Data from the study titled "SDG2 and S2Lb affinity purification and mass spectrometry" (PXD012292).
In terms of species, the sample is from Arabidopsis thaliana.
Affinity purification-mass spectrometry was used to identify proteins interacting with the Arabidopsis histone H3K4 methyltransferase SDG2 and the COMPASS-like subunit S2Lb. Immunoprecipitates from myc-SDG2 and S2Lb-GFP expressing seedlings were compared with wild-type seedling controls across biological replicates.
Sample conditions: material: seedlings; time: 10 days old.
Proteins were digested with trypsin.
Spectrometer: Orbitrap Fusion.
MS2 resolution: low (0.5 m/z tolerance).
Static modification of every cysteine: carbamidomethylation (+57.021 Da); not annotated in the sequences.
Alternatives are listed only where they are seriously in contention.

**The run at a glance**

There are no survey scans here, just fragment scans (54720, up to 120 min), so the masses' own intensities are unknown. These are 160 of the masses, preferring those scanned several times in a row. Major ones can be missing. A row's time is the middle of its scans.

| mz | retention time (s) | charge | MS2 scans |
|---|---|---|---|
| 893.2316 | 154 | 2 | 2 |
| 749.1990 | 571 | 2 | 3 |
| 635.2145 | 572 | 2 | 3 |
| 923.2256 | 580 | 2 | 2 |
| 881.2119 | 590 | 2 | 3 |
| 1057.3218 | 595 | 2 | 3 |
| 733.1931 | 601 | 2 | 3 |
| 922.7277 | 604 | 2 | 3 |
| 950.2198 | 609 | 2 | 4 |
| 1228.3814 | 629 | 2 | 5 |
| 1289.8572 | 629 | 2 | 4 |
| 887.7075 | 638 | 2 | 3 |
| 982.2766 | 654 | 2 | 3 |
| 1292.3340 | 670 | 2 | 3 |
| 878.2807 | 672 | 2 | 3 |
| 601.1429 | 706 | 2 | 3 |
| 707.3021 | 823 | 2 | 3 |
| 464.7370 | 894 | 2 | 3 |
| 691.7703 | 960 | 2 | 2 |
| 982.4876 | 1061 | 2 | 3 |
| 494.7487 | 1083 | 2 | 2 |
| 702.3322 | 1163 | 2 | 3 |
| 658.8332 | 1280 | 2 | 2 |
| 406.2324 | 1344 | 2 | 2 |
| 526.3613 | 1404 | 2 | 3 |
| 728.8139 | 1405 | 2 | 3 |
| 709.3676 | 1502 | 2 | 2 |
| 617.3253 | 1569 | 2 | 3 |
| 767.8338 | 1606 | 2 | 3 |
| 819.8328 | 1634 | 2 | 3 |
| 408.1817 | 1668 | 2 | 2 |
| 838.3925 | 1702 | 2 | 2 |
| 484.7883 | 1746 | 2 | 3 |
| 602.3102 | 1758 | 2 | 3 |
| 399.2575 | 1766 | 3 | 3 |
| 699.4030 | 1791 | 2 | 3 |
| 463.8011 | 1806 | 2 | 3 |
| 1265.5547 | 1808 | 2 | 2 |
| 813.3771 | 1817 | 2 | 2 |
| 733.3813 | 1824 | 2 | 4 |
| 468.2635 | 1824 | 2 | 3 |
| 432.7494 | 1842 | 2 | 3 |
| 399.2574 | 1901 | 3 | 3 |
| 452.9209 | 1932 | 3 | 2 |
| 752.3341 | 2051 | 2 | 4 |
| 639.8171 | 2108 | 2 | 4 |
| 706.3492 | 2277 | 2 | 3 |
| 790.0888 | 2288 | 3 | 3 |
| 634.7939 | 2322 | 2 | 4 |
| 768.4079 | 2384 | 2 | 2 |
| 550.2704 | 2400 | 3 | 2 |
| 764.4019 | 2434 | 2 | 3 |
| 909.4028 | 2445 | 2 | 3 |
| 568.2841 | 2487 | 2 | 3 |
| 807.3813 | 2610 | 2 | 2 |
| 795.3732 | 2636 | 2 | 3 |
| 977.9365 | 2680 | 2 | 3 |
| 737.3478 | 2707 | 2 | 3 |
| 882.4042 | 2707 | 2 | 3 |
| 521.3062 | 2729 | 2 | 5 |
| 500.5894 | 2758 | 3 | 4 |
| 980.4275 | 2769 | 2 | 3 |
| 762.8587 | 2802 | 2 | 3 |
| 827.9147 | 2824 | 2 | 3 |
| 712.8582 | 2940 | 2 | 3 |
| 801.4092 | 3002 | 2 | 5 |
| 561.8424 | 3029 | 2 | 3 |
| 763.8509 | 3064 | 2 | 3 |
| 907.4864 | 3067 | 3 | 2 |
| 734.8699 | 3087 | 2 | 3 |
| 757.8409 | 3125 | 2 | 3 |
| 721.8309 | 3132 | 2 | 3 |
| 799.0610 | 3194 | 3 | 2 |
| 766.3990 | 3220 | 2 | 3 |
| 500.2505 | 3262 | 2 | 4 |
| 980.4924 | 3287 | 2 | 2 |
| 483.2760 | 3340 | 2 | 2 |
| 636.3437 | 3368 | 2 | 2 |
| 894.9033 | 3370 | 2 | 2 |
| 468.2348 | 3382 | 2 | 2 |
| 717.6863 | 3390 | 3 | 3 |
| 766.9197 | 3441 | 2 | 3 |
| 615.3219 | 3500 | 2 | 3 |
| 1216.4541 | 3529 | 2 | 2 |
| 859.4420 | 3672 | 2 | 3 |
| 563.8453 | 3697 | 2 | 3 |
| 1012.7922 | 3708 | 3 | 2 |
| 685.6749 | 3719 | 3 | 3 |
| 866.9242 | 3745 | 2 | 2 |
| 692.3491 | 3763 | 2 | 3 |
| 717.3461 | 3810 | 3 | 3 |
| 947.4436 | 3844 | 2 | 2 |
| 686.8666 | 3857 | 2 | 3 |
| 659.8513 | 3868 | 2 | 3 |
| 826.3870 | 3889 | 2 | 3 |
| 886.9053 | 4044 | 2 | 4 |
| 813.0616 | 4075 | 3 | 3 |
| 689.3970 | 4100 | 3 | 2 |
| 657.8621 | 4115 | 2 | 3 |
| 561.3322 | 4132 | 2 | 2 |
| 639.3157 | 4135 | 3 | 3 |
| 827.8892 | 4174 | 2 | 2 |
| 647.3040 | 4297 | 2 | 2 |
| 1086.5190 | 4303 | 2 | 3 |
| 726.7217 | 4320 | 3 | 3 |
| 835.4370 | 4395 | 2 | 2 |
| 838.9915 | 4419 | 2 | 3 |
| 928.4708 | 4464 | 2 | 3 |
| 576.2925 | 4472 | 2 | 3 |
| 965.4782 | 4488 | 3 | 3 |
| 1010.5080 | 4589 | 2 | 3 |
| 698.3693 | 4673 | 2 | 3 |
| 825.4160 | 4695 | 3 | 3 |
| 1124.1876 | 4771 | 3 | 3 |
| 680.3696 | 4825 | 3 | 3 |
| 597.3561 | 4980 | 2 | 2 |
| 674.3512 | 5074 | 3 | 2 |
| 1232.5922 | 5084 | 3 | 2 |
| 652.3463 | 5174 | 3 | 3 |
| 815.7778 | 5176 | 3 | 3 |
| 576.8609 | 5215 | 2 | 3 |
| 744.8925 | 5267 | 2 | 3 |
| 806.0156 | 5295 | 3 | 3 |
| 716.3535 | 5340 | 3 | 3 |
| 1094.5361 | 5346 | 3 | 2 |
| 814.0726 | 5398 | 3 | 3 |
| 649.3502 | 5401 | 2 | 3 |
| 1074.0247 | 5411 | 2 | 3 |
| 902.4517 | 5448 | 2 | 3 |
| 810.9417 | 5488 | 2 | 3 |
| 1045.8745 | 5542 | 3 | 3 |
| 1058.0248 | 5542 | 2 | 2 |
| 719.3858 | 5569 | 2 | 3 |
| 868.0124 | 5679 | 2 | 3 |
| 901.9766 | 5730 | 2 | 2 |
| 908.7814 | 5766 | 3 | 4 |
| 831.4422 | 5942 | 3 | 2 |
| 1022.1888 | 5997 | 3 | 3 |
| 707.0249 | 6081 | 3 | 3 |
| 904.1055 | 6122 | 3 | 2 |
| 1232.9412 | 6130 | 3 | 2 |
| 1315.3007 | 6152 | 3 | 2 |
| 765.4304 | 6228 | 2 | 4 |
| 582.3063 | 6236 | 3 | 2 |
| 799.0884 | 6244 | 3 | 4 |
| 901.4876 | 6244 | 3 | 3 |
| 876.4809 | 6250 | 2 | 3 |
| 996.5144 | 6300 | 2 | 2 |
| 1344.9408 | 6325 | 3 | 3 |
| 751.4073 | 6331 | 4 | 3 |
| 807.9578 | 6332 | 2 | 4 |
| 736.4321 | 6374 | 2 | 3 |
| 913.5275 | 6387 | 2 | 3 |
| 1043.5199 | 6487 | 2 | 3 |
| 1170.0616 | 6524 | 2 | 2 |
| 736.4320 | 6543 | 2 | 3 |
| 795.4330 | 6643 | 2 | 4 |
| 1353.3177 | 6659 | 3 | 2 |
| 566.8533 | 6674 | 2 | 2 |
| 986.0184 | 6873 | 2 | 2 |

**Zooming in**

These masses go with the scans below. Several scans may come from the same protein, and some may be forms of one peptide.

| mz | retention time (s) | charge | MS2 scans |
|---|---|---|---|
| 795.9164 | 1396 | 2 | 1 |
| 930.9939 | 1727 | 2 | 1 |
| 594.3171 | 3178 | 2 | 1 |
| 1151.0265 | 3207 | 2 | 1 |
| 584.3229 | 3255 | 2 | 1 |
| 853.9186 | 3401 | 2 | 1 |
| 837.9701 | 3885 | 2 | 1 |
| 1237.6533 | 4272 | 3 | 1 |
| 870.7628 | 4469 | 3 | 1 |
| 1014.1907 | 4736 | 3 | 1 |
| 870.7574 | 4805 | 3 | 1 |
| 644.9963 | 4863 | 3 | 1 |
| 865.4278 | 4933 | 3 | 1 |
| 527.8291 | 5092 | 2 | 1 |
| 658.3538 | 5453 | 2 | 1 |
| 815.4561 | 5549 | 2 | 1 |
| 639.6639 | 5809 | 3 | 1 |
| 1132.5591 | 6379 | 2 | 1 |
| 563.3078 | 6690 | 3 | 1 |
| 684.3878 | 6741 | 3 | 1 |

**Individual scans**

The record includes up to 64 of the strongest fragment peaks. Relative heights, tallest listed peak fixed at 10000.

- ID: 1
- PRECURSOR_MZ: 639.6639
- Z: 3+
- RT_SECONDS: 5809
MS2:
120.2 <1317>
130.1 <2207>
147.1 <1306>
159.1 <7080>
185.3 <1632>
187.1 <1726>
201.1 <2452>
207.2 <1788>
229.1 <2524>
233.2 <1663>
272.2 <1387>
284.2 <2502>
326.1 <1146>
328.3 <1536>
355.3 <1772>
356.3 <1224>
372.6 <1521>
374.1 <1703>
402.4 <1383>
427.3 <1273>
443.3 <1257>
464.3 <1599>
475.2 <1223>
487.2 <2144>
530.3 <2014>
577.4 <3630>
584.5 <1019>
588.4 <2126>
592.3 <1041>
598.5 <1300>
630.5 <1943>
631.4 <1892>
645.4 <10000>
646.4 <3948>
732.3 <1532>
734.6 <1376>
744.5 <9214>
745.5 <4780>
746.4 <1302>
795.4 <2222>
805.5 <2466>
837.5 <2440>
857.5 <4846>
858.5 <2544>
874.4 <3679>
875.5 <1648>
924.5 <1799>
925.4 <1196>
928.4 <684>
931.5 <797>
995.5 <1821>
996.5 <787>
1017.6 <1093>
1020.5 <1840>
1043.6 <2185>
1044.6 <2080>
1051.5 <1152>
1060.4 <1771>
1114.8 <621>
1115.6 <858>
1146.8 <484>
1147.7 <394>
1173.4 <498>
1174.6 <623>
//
Peptide matches:
* VEEENMAAWLVGINTLK	0.99
From: Sorbitol dehydrogenase (SDH, Q9FJ95)
Matched peaks:
130.1 → y1-NH3
147.1 → y1
159.1 → imm W
201.1 → a2
229.1 → b2
475.2 → y4
487.2 → b4
584.5 → y11-H2O++
588.4 → y5
645.4 → y6
646.4 → y6 iso1
732.3 → b6
744.5 → y7
745.5 → y7 iso1
857.5 → y8
858.5 → y8 iso1
874.4 → b8
875.5 → b8 iso1
1043.6 → y9
1060.4 → b9
1114.8 → y10
1173.4 → b10

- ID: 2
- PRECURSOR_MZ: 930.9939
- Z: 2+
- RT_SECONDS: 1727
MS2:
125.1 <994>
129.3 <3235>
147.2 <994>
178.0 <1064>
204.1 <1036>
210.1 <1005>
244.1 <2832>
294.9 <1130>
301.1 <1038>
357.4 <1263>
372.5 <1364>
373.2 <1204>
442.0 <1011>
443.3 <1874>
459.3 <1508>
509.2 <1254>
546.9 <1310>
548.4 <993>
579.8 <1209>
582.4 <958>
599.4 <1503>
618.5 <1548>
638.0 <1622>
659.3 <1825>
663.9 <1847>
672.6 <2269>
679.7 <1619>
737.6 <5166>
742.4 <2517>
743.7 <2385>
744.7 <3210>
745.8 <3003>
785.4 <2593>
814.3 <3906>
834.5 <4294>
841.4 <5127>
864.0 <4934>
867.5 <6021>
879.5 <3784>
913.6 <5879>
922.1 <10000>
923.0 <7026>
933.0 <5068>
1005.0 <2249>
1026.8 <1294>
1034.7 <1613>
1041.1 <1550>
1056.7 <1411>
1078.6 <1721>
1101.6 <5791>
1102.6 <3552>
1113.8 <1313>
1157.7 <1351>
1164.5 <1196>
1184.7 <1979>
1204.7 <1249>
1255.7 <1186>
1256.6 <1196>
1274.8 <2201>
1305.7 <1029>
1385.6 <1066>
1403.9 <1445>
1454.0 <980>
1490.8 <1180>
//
Peptide matches:
* KSQDFAAEVAAQTAAKPK	0.99
From: Polyprotein of EF-Ts, chloroplastic (PETs, Q9SZD6)
Matched peaks:
129.3 → y1-H2O
147.2 → y1
244.1 → y2
372.5 → y3
442.0 → b4-NH3
443.3 → y4
459.3 → b4
659.3 → b6-H2O
743.7 → y7
814.3 → y8
922.1 → precursor-H2O++
1101.6 → b11-NH3
1102.6 → b11-NH3 iso1
1113.8 → y11
1184.7 → y12
1255.7 → y13

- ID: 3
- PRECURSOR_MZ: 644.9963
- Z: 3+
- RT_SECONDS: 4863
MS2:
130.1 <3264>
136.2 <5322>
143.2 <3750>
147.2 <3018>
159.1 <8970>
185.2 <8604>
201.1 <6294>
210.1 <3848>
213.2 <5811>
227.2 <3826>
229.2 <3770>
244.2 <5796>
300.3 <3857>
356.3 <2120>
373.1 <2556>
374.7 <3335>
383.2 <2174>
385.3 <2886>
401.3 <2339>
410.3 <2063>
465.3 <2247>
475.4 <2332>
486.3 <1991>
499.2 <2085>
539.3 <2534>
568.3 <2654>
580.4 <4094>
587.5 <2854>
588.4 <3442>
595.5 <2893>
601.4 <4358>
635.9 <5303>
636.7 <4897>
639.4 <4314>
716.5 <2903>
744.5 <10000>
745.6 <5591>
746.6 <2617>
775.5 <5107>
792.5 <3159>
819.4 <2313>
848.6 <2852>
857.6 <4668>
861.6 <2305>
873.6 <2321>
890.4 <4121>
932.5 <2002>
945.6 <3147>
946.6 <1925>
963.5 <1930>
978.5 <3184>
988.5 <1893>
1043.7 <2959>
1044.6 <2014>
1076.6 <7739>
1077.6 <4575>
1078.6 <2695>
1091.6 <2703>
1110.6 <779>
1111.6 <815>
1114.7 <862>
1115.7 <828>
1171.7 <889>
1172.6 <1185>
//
Against scan 1, this peptide measures about 16.00 Da heavier. The peaks in common include that scan's b2, y1, y4, y5, y7, y8, y9 and y10. Shifted by that mass: scan 1's b8 to 890.4, b9 to 1076.6.
Peptide matches:
* VEEENM(ox)AAWLVGINTLK	0.99
From: Sorbitol dehydrogenase (SDH, Q9FJ95)
Matched peaks:
147.2 → y1
159.1 → imm W
201.1 → a2
229.2 → b2
373.1 → y7++
410.3 → b7++
475.4 → y4
588.4 → y5
595.5 → b10++
601.4 → b5
635.9 → b11-H2O++
639.4 → precursor-H2O+++
744.5 → y7
745.6 → y7 iso1
819.4 → b7
857.6 → y8
890.4 → b8
1043.7 → y9
1044.6 → y9 iso1
1076.6 → b9
1077.6 → b9 iso1
1114.7 → y10
1172.6 → b10-NH3

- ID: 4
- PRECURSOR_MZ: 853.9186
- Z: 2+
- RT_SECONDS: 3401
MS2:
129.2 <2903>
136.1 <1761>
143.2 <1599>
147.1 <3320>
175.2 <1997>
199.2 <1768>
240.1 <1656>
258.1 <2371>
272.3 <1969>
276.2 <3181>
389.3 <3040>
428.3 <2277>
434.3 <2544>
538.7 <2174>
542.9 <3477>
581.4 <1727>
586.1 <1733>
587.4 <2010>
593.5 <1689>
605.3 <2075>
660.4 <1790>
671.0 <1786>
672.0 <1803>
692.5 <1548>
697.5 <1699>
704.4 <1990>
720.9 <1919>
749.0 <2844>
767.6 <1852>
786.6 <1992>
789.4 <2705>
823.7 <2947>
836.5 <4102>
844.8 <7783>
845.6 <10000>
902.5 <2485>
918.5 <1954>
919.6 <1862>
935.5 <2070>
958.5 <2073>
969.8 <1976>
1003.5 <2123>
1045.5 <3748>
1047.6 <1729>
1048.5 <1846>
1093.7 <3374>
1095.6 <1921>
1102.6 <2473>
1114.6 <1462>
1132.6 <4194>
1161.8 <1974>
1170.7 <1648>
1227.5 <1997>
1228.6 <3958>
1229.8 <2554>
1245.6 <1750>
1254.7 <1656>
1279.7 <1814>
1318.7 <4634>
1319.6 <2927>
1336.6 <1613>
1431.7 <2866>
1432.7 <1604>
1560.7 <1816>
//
Peptide matches:
* (ac)-RNDTMELTVTDIEK	0.65
* none of these	0.35
From: ATP synthase subunit delta, chloroplastic (ATPD, Q9SSS9), if the peptide is right
Matched peaks:
129.2 → y1-H2O
147.1 → y1
199.2 → b1
258.1 → y2-H2O
276.2 → y2
389.3 → y3
428.3 → b3
587.4 → y5-H2O
605.3 → y5
660.4 → b5
704.4 → y6
789.4 → b6
844.8 → precursor-H2O++
902.5 → b7
918.5 → y8
1003.5 → b8
1047.6 → y9
1102.6 → b9
1279.7 → y11
1318.7 → b11
1319.6 → b11 iso1
1431.7 → b12
1432.7 → b12 iso1
1560.7 → b13

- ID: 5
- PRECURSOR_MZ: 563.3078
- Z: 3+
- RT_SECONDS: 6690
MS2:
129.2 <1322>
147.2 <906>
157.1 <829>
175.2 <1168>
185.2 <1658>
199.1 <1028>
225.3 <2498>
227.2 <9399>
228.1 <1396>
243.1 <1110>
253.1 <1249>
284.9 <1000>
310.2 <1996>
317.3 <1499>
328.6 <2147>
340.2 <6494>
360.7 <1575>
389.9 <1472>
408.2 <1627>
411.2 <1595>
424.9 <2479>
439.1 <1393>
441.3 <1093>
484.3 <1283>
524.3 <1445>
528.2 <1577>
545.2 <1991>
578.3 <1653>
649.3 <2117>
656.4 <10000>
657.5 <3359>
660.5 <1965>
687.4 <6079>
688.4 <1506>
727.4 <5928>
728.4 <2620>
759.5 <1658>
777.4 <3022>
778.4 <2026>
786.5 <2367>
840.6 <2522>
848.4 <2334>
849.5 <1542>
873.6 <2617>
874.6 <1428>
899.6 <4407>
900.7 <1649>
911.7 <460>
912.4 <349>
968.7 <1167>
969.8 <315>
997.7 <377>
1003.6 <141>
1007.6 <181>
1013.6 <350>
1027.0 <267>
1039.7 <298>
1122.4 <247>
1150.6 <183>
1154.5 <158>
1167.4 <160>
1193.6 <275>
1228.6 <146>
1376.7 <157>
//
Peptide matches:
* (ac)-FAM(ox)LGAAGAIAPEILGK	0.85
* none of these	0.15
From: Photosystem I chlorophyll a/b-binding protein 3-1, chloroplastic (LHCA3, Q9SY97)
Matched peaks:
129.2 → y1-H2O
147.2 → y1
243.1 → b2-H2O
317.3 → y3
328.6 → y6++
360.7 → b7++
408.2 → b3
424.9 → b9++
578.3 → b5
649.3 → b6
656.4 → y6
657.5 → y6 iso1
727.4 → y7
728.4 → y7 iso1
777.4 → b8
840.6 → y8
848.4 → b9
849.5 → b9 iso1
911.7 → y9
968.7 → y10
969.8 → y10 iso1
1039.7 → y11

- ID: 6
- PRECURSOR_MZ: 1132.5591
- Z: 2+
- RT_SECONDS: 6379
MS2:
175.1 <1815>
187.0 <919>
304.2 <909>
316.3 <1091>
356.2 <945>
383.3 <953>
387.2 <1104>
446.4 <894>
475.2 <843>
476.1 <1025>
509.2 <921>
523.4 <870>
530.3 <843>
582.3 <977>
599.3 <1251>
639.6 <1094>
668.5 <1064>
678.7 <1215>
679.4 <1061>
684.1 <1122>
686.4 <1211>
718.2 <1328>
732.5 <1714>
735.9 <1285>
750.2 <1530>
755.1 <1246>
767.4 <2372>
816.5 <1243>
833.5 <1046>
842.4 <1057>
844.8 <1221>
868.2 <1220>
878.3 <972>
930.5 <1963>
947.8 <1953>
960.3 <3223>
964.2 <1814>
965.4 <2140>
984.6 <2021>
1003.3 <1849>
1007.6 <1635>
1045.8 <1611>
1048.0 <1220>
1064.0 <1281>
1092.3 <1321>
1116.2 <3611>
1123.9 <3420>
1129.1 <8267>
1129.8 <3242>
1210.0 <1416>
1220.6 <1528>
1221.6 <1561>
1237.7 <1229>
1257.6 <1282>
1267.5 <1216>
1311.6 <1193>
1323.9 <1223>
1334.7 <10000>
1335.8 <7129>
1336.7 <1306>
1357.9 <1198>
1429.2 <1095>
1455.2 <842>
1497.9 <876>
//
Peptide matches: no reliable match

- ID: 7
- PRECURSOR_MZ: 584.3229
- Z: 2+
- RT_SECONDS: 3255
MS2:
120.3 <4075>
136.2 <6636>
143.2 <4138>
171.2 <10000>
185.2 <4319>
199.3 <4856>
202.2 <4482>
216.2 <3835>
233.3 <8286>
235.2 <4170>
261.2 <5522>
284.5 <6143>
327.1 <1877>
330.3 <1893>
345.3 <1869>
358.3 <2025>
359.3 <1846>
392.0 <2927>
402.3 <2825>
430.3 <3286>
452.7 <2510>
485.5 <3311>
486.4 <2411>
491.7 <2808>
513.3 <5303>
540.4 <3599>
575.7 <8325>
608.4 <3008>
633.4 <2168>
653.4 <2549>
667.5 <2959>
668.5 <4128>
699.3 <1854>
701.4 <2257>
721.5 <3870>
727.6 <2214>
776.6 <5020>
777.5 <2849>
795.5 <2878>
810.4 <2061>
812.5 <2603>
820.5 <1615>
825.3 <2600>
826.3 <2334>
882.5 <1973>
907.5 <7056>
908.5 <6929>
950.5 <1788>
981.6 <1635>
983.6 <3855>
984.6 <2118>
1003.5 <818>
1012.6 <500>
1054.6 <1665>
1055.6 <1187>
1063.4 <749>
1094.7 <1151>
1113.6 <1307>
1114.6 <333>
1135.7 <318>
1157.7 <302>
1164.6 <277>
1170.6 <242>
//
Peptide matches:
* LFSVLYSNPK	0.65
* none of these	0.35
From: Nicalin (At3g44330, A0A654FDL4), if the peptide is right
Matched peaks:
120.3 → imm F
136.2 → imm Y
233.3 → a2
261.2 → b2
330.3 → b3-H2O
358.3 → y3
575.7 → precursor-H2O++
608.4 → y5
721.5 → y6
810.4 → b7
820.5 → y7
907.5 → y8
1003.5 → b9-H2O
1054.6 → y9
1055.6 → y9 iso1

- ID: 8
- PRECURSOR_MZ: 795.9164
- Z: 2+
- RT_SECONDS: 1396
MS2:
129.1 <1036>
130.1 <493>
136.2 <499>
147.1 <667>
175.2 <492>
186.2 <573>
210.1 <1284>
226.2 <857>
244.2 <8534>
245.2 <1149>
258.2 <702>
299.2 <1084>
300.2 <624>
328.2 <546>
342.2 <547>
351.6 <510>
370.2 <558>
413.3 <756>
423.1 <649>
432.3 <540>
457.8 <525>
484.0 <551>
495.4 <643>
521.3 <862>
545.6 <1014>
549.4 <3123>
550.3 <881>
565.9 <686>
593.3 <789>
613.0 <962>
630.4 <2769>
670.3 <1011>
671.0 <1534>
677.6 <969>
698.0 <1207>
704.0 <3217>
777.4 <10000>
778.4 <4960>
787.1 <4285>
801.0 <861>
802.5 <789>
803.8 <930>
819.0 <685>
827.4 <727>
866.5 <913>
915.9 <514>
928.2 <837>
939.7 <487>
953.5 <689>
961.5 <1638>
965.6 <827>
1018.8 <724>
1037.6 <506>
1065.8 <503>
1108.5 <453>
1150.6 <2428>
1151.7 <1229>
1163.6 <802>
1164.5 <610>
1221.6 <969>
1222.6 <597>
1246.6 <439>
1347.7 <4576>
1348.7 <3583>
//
Peptide matches:
* ALNAAGQVVHPSSDPK	0.99
From: FGGY carbohydrate kinase domain-containing protein (C24_LOCUS19723, A0A5S9XZF4)
Matched peaks:
129.1 → y1-H2O
147.1 → y1
226.2 → y2-H2O
244.2 → y2
299.2 → b3
370.2 → b4
413.3 → a5
630.4 → y6
704.0 → y14++
787.1 → precursor-H2O++
866.5 → y8
961.5 → b10
965.6 → y9
1150.6 → y11
1151.7 → y11 iso1
1221.6 → y12
1222.6 → y12 iso1
1347.7 → b14
1348.7 → b14 iso1

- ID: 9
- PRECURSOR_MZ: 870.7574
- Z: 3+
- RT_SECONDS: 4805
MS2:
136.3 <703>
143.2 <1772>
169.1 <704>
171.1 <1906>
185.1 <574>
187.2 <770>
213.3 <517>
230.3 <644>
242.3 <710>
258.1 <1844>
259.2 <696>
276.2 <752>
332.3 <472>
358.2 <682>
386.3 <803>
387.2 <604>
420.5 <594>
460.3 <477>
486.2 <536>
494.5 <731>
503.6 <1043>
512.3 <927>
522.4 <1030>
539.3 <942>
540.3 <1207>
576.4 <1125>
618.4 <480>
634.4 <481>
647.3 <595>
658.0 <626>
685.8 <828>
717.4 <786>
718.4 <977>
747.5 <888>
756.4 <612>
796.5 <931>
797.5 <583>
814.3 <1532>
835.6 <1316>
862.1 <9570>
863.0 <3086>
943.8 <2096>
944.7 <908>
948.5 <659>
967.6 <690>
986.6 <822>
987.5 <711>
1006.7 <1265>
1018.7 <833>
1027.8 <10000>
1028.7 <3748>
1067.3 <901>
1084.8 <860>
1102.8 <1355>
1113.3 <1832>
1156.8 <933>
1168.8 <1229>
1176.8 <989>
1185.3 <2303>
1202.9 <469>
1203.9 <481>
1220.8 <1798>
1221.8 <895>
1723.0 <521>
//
Peptide matches:
* GLAGSGNPAYPGGPFFNP(ox)LGFGKDEK	0.55
* none of these	0.45
From: Photosystem I chlorophyll a/b-binding protein 3-1, chloroplastic (LHCA3, Q9SY97), if the peptide is right
Matched peaks:
136.3 → imm Y
143.2 → a2
171.1 → b2
242.3 → b3
258.1 → y2-H2O
276.2 → y2
358.2 → a5
386.3 → b5
539.3 → b7-H2O
540.3 → b7-NH3
576.4 → y5
634.4 → y11++
685.8 → y19+++
747.5 → y13-H2O++
756.4 → y13++
814.3 → y24+++
862.1 → y16++
943.8 → y17++
967.6 → b11-H2O
1006.7 → y9
1027.8 → y19++
1084.8 → y20++
1113.3 → y21++
1156.8 → y22++
1185.3 → y23++
1220.8 → y24++
1723.0 → y16

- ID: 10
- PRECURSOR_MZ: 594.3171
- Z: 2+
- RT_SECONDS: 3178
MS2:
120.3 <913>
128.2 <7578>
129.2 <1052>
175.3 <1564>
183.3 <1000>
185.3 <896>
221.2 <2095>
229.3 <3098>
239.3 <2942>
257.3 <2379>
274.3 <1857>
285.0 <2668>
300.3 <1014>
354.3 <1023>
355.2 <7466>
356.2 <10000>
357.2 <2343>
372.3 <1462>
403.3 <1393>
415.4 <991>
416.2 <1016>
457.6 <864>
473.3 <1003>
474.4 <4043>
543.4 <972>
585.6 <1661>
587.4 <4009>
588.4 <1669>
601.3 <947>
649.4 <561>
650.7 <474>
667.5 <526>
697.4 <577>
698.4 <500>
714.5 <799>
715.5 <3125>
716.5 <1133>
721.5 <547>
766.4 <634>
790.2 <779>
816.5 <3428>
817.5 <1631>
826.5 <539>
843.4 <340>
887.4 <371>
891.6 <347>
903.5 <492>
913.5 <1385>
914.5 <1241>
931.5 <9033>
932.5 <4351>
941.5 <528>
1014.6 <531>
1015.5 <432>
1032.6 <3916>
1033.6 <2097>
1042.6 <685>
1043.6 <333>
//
Peptide matches:
* (ac)-LTDTQLAEVR	0.85
* none of these	0.15
From: ATP synthase subunit delta, chloroplastic (ATPD, Q9SSS9)
Matched peaks:
128.2 → a1
175.3 → y1
229.3 → a2
239.3 → b2-H2O
257.3 → b2
274.3 → y2
354.3 → b3-H2O
372.3 → b3
403.3 → y3
473.3 → b4
474.4 → y4
585.6 → precursor-H2O++
587.4 → y5
588.4 → y5 iso1
601.3 → b5
714.5 → b6
715.5 → y6
716.5 → y6 iso1
816.5 → y7
817.5 → y7 iso1
913.5 → y8-H2O
931.5 → y8
932.5 → y8 iso1
1014.6 → y9-H2O
1032.6 → y9
1033.6 → y9 iso1

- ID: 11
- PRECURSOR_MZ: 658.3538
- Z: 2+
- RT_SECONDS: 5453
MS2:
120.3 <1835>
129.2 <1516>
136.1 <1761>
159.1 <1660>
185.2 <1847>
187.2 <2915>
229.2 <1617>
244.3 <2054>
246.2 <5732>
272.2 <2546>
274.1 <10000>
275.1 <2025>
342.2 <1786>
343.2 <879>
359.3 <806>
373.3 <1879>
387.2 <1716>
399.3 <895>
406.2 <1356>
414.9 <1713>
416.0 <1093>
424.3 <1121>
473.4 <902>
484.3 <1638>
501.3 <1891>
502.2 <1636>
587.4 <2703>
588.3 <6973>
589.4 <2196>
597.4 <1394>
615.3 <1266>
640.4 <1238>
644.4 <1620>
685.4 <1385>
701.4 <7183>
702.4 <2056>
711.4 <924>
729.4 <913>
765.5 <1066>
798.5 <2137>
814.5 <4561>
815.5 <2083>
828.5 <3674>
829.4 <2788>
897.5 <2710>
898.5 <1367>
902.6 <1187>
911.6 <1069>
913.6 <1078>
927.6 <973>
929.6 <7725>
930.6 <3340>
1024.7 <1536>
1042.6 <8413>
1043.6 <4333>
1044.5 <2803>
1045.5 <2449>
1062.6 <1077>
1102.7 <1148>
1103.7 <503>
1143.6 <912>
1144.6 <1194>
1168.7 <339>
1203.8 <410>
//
Peptide matches:
* SWLDLLSQTPR	0.99
From: Nicalin (At3g44330, A0A654FDL4)
Matched peaks:
159.1 → imm W
246.2 → a2
272.2 → y2
274.1 → b2
359.3 → a3
373.3 → y3
387.2 → b3
484.3 → b4-H2O or y4-NH3
501.3 → y4
502.2 → b4
588.3 → y5
589.4 → y5 iso1
597.4 → b5-H2O
615.3 → b5
701.4 → y6
702.4 → y6 iso1
814.5 → y7
929.6 → y8
930.6 → y8 iso1
1042.6 → y9
1043.6 → y9 iso1

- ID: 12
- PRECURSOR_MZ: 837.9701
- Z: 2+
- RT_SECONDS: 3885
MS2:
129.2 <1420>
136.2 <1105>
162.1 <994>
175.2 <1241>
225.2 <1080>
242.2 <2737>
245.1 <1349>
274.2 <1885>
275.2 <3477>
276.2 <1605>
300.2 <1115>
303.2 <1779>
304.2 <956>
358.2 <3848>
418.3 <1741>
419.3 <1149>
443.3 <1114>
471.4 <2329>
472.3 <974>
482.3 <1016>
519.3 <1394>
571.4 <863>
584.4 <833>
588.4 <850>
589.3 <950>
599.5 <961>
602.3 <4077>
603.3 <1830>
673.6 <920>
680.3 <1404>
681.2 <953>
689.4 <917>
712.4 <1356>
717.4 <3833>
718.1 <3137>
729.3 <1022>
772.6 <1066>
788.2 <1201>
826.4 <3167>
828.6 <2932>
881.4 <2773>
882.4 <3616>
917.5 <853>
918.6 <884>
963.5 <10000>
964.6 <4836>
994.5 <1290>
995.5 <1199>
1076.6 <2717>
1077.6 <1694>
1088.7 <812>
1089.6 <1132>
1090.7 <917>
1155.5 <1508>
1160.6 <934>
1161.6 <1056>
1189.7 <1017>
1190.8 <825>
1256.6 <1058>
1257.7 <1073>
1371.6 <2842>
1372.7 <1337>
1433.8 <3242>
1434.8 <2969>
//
Peptide matches:
* IQPFLLPSVGPHDVR	0.99
From: Sorbitol dehydrogenase (SDH, Q9FJ95)
Matched peaks:
175.2 → y1
225.2 → b2-NH3
242.2 → b2
274.2 → y2
482.3 → y9++
571.4 → a5
599.5 → b5
680.3 → y6
712.4 → b6
717.4 → y13++
963.5 → y9
964.6 → y9 iso1
1076.6 → y10
1077.6 → y10 iso1
1189.7 → y11
1190.8 → y11 iso1
1433.8 → y13
1434.8 → y13 iso1

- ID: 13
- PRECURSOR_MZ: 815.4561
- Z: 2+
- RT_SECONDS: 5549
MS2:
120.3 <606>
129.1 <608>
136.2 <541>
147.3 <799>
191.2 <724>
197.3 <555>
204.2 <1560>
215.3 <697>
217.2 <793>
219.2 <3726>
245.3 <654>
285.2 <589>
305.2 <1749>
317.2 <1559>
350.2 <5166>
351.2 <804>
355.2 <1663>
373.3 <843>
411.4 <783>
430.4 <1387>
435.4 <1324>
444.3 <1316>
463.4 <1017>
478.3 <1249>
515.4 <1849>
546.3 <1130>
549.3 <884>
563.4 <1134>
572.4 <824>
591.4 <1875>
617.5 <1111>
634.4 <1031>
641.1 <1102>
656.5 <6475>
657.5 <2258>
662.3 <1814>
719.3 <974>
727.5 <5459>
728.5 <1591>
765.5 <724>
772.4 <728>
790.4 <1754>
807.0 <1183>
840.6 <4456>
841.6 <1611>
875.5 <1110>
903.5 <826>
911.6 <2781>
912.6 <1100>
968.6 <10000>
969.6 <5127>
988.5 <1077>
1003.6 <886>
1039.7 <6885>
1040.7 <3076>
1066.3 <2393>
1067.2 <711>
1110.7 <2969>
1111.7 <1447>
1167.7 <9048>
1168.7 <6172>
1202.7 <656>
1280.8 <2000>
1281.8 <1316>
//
Against scan 5, the neutral mass is about 58.00 Da lighter. Shared peaks include scan 5's y1, y3, y6, y7, y8, y9, y10 and y11. Moved by the same mass: scan 5's b3 to 350.2, b6 to 591.4, b8 to 719.3, b9 to 790.4.
Peptide matches:
* FAMLGAAGAIAPEILGK	0.99
From: Photosystem I chlorophyll a/b-binding protein 3-1, chloroplastic (LHCA3, Q9SY97)
Matched peaks:
129.1 → y1-H2O
147.3 → y1
191.2 → a2
204.2 → y2
219.2 → b2
317.2 → y3
350.2 → b3
351.2 → b3 iso1
430.4 → y4
435.4 → a4
463.4 → b4
563.4 → a6
591.4 → b6
634.4 → a7
641.1 → y14++
656.5 → y6
657.5 → y6 iso1
662.3 → b7
719.3 → b8
727.5 → y7
728.5 → y7 iso1
772.4 → b9-H2O
790.4 → b9
840.6 → y8
841.6 → y8 iso1
875.5 → a10
903.5 → b10
911.6 → y9
912.6 → y9 iso1
968.6 → y10
969.6 → y10 iso1
1039.7 → y11
1040.7 → y11 iso1
1110.7 → y12
1111.7 → y12 iso1
1167.7 → y13
1168.7 → y13 iso1
1280.8 → y14
1281.8 → y14 iso1

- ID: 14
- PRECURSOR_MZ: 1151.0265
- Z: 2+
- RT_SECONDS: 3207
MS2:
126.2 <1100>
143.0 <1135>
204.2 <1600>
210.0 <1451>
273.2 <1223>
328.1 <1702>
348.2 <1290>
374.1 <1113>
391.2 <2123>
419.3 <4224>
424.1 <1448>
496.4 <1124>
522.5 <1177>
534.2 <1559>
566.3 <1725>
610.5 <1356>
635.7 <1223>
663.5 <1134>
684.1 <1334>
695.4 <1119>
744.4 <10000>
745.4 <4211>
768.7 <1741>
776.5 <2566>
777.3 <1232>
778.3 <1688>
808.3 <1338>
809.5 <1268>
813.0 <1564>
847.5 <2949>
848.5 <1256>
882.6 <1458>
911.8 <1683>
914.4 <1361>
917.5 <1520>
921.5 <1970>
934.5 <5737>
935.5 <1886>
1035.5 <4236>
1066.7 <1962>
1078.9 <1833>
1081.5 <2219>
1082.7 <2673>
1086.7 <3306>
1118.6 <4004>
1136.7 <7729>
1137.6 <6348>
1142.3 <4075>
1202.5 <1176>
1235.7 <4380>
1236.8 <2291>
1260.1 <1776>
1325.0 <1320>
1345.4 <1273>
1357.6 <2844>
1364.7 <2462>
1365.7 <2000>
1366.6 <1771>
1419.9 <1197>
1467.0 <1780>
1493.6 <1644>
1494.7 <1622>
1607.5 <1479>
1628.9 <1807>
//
Peptide matches:
* AAEFFQNEEVTTSANQCNLK	0.99
From: Alpha-soluble NSF attachment protein 2 (ASNAP2, Q9SPE6)
Matched peaks:
126.2 → b2-NH3
419.3 → b4
534.2 → y4
566.3 → b5
776.5 → y6
777.3 → y6 iso1
808.3 → b7
847.5 → y7
848.5 → y7 iso1
917.5 → y8-NH3
934.5 → y8
935.5 → y8 iso1
1035.5 → y9
1066.7 → b9
1118.6 → y10-H2O
1136.7 → y10
1137.6 → y10 iso1
1142.3 → precursor-H2O++
1235.7 → y11
1236.8 → y11 iso1
1364.7 → y12
1365.7 → y12 iso1

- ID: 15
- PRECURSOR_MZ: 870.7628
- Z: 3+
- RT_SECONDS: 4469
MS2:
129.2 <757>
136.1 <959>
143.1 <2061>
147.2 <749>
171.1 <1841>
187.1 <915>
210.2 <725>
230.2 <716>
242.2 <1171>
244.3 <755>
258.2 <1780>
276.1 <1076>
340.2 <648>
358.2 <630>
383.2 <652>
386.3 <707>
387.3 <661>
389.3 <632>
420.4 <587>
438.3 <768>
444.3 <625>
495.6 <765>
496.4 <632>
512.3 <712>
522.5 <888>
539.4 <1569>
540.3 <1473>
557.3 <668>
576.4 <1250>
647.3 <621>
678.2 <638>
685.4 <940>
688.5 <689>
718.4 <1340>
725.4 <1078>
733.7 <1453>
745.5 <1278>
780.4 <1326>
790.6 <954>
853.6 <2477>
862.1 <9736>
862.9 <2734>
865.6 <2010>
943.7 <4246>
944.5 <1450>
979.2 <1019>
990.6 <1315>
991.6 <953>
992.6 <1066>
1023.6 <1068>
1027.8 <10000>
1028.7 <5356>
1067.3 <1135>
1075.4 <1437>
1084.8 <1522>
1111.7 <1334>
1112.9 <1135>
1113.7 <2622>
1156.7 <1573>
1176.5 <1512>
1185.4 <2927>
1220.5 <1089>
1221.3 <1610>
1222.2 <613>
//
Peptide matches:
* GLAGSGNPAYP(ox)GGPFFNPLGFGKDEK	0.65
* none of these	0.35
From: Photosystem I chlorophyll a/b-binding protein 3-1, chloroplastic (LHCA3, Q9SY97), if the peptide is right
Matched peaks:
129.2 → y1-H2O
136.1 → imm Y
143.1 → a2
147.2 → y1
171.1 → b2
242.2 → b3
258.2 → y2-H2O
276.1 → y2
358.2 → a5
386.3 → b5
539.4 → b7-H2O
557.3 → b7
576.4 → y5
685.4 → y19+++
725.4 → b9
780.4 → y7
790.6 → y23+++
862.1 → y16++
943.7 → y17++
979.2 → y18++
990.6 → y9
991.6 → y9 iso1
1027.8 → y19++
1084.8 → y20++
1156.7 → y22++
1185.4 → y23++
1220.5 → y24++

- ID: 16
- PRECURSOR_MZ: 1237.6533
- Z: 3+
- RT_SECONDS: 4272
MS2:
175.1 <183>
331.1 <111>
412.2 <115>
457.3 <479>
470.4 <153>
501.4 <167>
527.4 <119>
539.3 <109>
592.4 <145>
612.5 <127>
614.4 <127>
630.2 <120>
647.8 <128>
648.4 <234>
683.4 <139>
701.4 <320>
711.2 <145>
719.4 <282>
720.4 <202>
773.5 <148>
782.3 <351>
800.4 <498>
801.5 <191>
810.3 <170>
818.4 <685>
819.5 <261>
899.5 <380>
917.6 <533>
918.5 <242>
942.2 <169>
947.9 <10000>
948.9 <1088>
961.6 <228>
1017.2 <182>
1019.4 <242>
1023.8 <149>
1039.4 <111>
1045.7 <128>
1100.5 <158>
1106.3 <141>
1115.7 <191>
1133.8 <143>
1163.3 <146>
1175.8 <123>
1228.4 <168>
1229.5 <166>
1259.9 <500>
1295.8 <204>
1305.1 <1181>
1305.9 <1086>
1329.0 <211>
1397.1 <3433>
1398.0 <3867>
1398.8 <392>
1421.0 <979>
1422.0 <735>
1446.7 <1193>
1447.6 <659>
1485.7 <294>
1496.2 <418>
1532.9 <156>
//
Peptide matches: none found

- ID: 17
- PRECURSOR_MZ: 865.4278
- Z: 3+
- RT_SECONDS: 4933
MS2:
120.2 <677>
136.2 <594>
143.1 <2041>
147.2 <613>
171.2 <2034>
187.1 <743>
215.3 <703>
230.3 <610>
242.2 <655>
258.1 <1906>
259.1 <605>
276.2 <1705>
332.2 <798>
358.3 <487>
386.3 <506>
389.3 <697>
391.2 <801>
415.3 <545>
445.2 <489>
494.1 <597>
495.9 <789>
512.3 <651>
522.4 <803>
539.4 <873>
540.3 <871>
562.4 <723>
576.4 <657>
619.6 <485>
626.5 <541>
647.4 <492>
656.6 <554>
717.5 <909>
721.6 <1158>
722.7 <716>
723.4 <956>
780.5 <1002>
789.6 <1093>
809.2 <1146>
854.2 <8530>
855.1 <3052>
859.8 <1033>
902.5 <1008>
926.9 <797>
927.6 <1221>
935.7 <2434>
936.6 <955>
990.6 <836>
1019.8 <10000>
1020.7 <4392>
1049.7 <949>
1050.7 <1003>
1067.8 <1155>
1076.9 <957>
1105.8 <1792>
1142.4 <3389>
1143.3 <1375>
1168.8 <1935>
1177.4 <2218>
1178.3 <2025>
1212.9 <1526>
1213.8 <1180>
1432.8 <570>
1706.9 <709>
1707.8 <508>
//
Peptide matches:
* GLAGSGNPAYPGGPFFNPLGFGKDEK	0.99
From: Photosystem I chlorophyll a/b-binding protein 3-1, chloroplastic (LHCA3, Q9SY97)
Matched peaks:
120.2 → imm F
136.2 → imm Y
143.1 → a2
147.2 → y1
171.2 → b2
242.2 → b3
258.1 → y2-H2O
276.2 → y2
358.3 → a5
386.3 → b5
391.2 → y3
415.3 → a6
495.9 → y9++
539.4 → b7-H2O
576.4 → y5
723.4 → y6
780.5 → y7
854.2 → y16++
859.8 → precursor-H2O+++
927.6 → b20-H2O++
935.7 → y17++
990.6 → y9
1019.8 → y19++
1067.8 → y20-H2O++ or y20-NH3++
1076.9 → y20++
1177.4 → y23++
1212.9 → y24++
1706.9 → y16
1707.8 → y16 iso1

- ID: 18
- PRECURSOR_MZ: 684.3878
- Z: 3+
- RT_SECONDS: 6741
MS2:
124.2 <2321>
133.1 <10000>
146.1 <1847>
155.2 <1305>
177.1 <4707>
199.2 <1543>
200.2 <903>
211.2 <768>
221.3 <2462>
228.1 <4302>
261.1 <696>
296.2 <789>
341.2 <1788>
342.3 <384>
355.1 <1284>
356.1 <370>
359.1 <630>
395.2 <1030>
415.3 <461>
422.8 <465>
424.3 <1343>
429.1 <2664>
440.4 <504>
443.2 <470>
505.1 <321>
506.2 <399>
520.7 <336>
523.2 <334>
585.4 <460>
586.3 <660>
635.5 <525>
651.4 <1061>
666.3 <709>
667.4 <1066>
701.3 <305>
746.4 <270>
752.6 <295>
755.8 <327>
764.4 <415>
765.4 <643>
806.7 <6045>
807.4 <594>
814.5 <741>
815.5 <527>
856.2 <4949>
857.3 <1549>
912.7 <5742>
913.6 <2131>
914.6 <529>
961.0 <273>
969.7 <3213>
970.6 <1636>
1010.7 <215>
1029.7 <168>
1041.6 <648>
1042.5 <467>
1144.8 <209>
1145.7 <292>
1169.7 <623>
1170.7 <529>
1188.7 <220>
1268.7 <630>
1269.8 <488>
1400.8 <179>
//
Peptide matches:
* INIVTEIVKEFELVYNK	0.99
From: ATP synthase subunit delta, chloroplastic (ATPD, Q9SSS9)
Matched peaks:
211.2 → b2-NH3
228.1 → b2
261.1 → y2
341.2 → b3
424.3 → y3
440.4 → b4
585.4 → y9++
806.7 → y13++
814.5 → b14++
856.2 → y14++
912.7 → y15++ or y7
969.7 → y16++
1010.7 → b9
1041.6 → y8
1042.5 → y8 iso1
1169.7 → y9
1170.7 → y9 iso1

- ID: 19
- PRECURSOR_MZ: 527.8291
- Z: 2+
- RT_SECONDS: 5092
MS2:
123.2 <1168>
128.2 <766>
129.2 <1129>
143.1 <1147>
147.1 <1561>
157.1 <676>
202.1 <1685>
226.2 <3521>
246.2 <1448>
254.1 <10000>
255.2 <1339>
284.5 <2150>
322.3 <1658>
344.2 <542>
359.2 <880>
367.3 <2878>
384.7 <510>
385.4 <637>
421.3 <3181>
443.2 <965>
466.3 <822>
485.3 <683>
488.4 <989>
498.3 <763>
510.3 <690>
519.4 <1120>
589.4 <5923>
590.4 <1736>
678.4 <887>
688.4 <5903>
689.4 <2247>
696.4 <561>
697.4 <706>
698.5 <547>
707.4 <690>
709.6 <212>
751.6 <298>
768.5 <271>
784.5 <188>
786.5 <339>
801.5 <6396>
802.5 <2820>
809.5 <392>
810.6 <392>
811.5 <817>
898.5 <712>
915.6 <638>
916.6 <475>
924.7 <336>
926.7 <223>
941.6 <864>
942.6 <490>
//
Peptide matches:
* (+26)-INIVTEIVK	0.85
* none of these	0.15
From: ATP synthase subunit delta, chloroplastic (ATPD, Q9SSS9)
Matched peaks:
129.2 → y1-H2O
147.1 → y1
226.2 → a2
246.2 → y2
254.1 → b2
359.2 → y3
367.3 → b3
466.3 → b4
488.4 → y4
589.4 → y5
590.4 → y5 iso1
678.4 → b6-H2O
688.4 → y6
689.4 → y6 iso1
696.4 → b6
784.5 → y7-NH3
801.5 → y7
802.5 → y7 iso1
809.5 → b7
898.5 → y8-NH3
915.6 → y8
916.6 → y8 iso1

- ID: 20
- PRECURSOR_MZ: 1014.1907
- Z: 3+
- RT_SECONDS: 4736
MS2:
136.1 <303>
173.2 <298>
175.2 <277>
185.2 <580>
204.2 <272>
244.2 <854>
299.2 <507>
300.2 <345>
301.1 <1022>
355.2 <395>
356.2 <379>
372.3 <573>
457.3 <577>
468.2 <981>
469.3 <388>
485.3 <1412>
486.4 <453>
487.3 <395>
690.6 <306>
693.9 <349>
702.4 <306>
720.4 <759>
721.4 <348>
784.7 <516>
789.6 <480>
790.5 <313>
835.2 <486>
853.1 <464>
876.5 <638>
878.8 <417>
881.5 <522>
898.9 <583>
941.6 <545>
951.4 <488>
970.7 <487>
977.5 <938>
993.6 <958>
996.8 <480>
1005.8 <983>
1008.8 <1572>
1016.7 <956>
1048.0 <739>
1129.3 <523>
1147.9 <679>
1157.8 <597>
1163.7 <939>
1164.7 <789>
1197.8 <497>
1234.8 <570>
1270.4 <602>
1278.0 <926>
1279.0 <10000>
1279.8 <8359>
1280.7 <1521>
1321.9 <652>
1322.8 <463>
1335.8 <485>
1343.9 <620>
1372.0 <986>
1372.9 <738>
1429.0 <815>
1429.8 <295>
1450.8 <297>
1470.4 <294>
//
Peptide matches:
* IANGEPSDLICDRPISVLLTSSGTSGGVPK	0.90
From: Indole-3-acetic acid-amido synthetase GH3.15 (GH3.15, Q8GZ29)
Matched peaks:
185.2 → b2
244.2 → y2
299.2 → b3
457.3 → y5
468.2 → b5-NH3
469.3 → b5-NH3 iso1
485.3 → b5
486.4 → b5 iso1
702.4 → y8
789.6 → y9
790.5 → y9 iso1
876.5 → y10
878.8 → y18++
977.5 → y11
993.6 → b10-NH3
1129.3 → y22++
1279.0 → y25++
1372.0 → y27++
1429.0 → y28++

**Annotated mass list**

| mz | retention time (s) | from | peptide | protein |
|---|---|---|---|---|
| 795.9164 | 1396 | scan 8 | ALNAAGQVVHPSSDPK | FGGY carbohydrate kinase domain-containing protein (A0A5S9XZF4) |
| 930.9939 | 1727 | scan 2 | KSQDFAAEVAAQTAAKPK | PETs |
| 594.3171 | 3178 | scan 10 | (ac)-LTDTQLAEVR | ATPD |
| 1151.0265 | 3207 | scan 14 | AAEFFQNEEVTTSANQCNLK | ASNAP2 |
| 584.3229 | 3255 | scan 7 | LFSVLYSNPK (uncertain) | Nicalin (A0A654FDL4), if the peptide is right |
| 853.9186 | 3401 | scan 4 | (ac)-RNDTMELTVTDIEK (uncertain) | ATPD, if the peptide is right |
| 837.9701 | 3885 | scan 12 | IQPFLLPSVGPHDVR | SDH |
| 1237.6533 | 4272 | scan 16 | unlabelled | - |
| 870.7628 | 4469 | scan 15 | GLAGSGNPAYP(ox)GGPFFNPLGFGKDEK (uncertain) | LHCA3, if the peptide is right |
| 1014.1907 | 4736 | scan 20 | IANGEPSDLICDRPISVLLTSSGTSGGVPK | GH3.15 |
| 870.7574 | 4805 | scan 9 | GLAGSGNPAYPGGPFFNP(ox)LGFGKDEK (uncertain) | LHCA3, if the peptide is right |
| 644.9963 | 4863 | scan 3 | VEEENM(ox)AAWLVGINTLK | SDH |
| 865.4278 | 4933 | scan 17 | GLAGSGNPAYPGGPFFNPLGFGKDEK | LHCA3 |
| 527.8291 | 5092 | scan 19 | (+26)-INIVTEIVK | ATPD |
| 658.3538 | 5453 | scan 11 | SWLDLLSQTPR | Nicalin (A0A654FDL4) |
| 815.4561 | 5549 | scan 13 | FAMLGAAGAIAPEILGK | LHCA3 |
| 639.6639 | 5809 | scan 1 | VEEENMAAWLVGINTLK | SDH |
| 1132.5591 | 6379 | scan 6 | unlabelled | - |
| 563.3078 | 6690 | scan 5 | (ac)-FAM(ox)LGAAGAIAPEILGK | LHCA3 |
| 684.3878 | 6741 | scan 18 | INIVTEIVKEFELVYNK | ATPD |

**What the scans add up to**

- Scans 1, 3 and 12: 2 peptides of Sorbitol dehydrogenase (SDH, Q9FJ95). These scans cover residues 14-45 of its 364 residues.
- Scans 5, 13 and 17: 2 peptides of Photosystem I chlorophyll a/b-binding protein 3-1, chloroplastic (LHCA3, Q9SY97). These scans cover residues 106-122 and 191-216 of its 273 residues. Scans 9 and 15 may belong here too.
- Scans 10, 18 and 19: 3 peptides of ATP synthase subunit delta, chloroplastic (ATPD, Q9SSS9). These scans cover residues 132-158 of its 234 residues. Scan 4 may belong here too.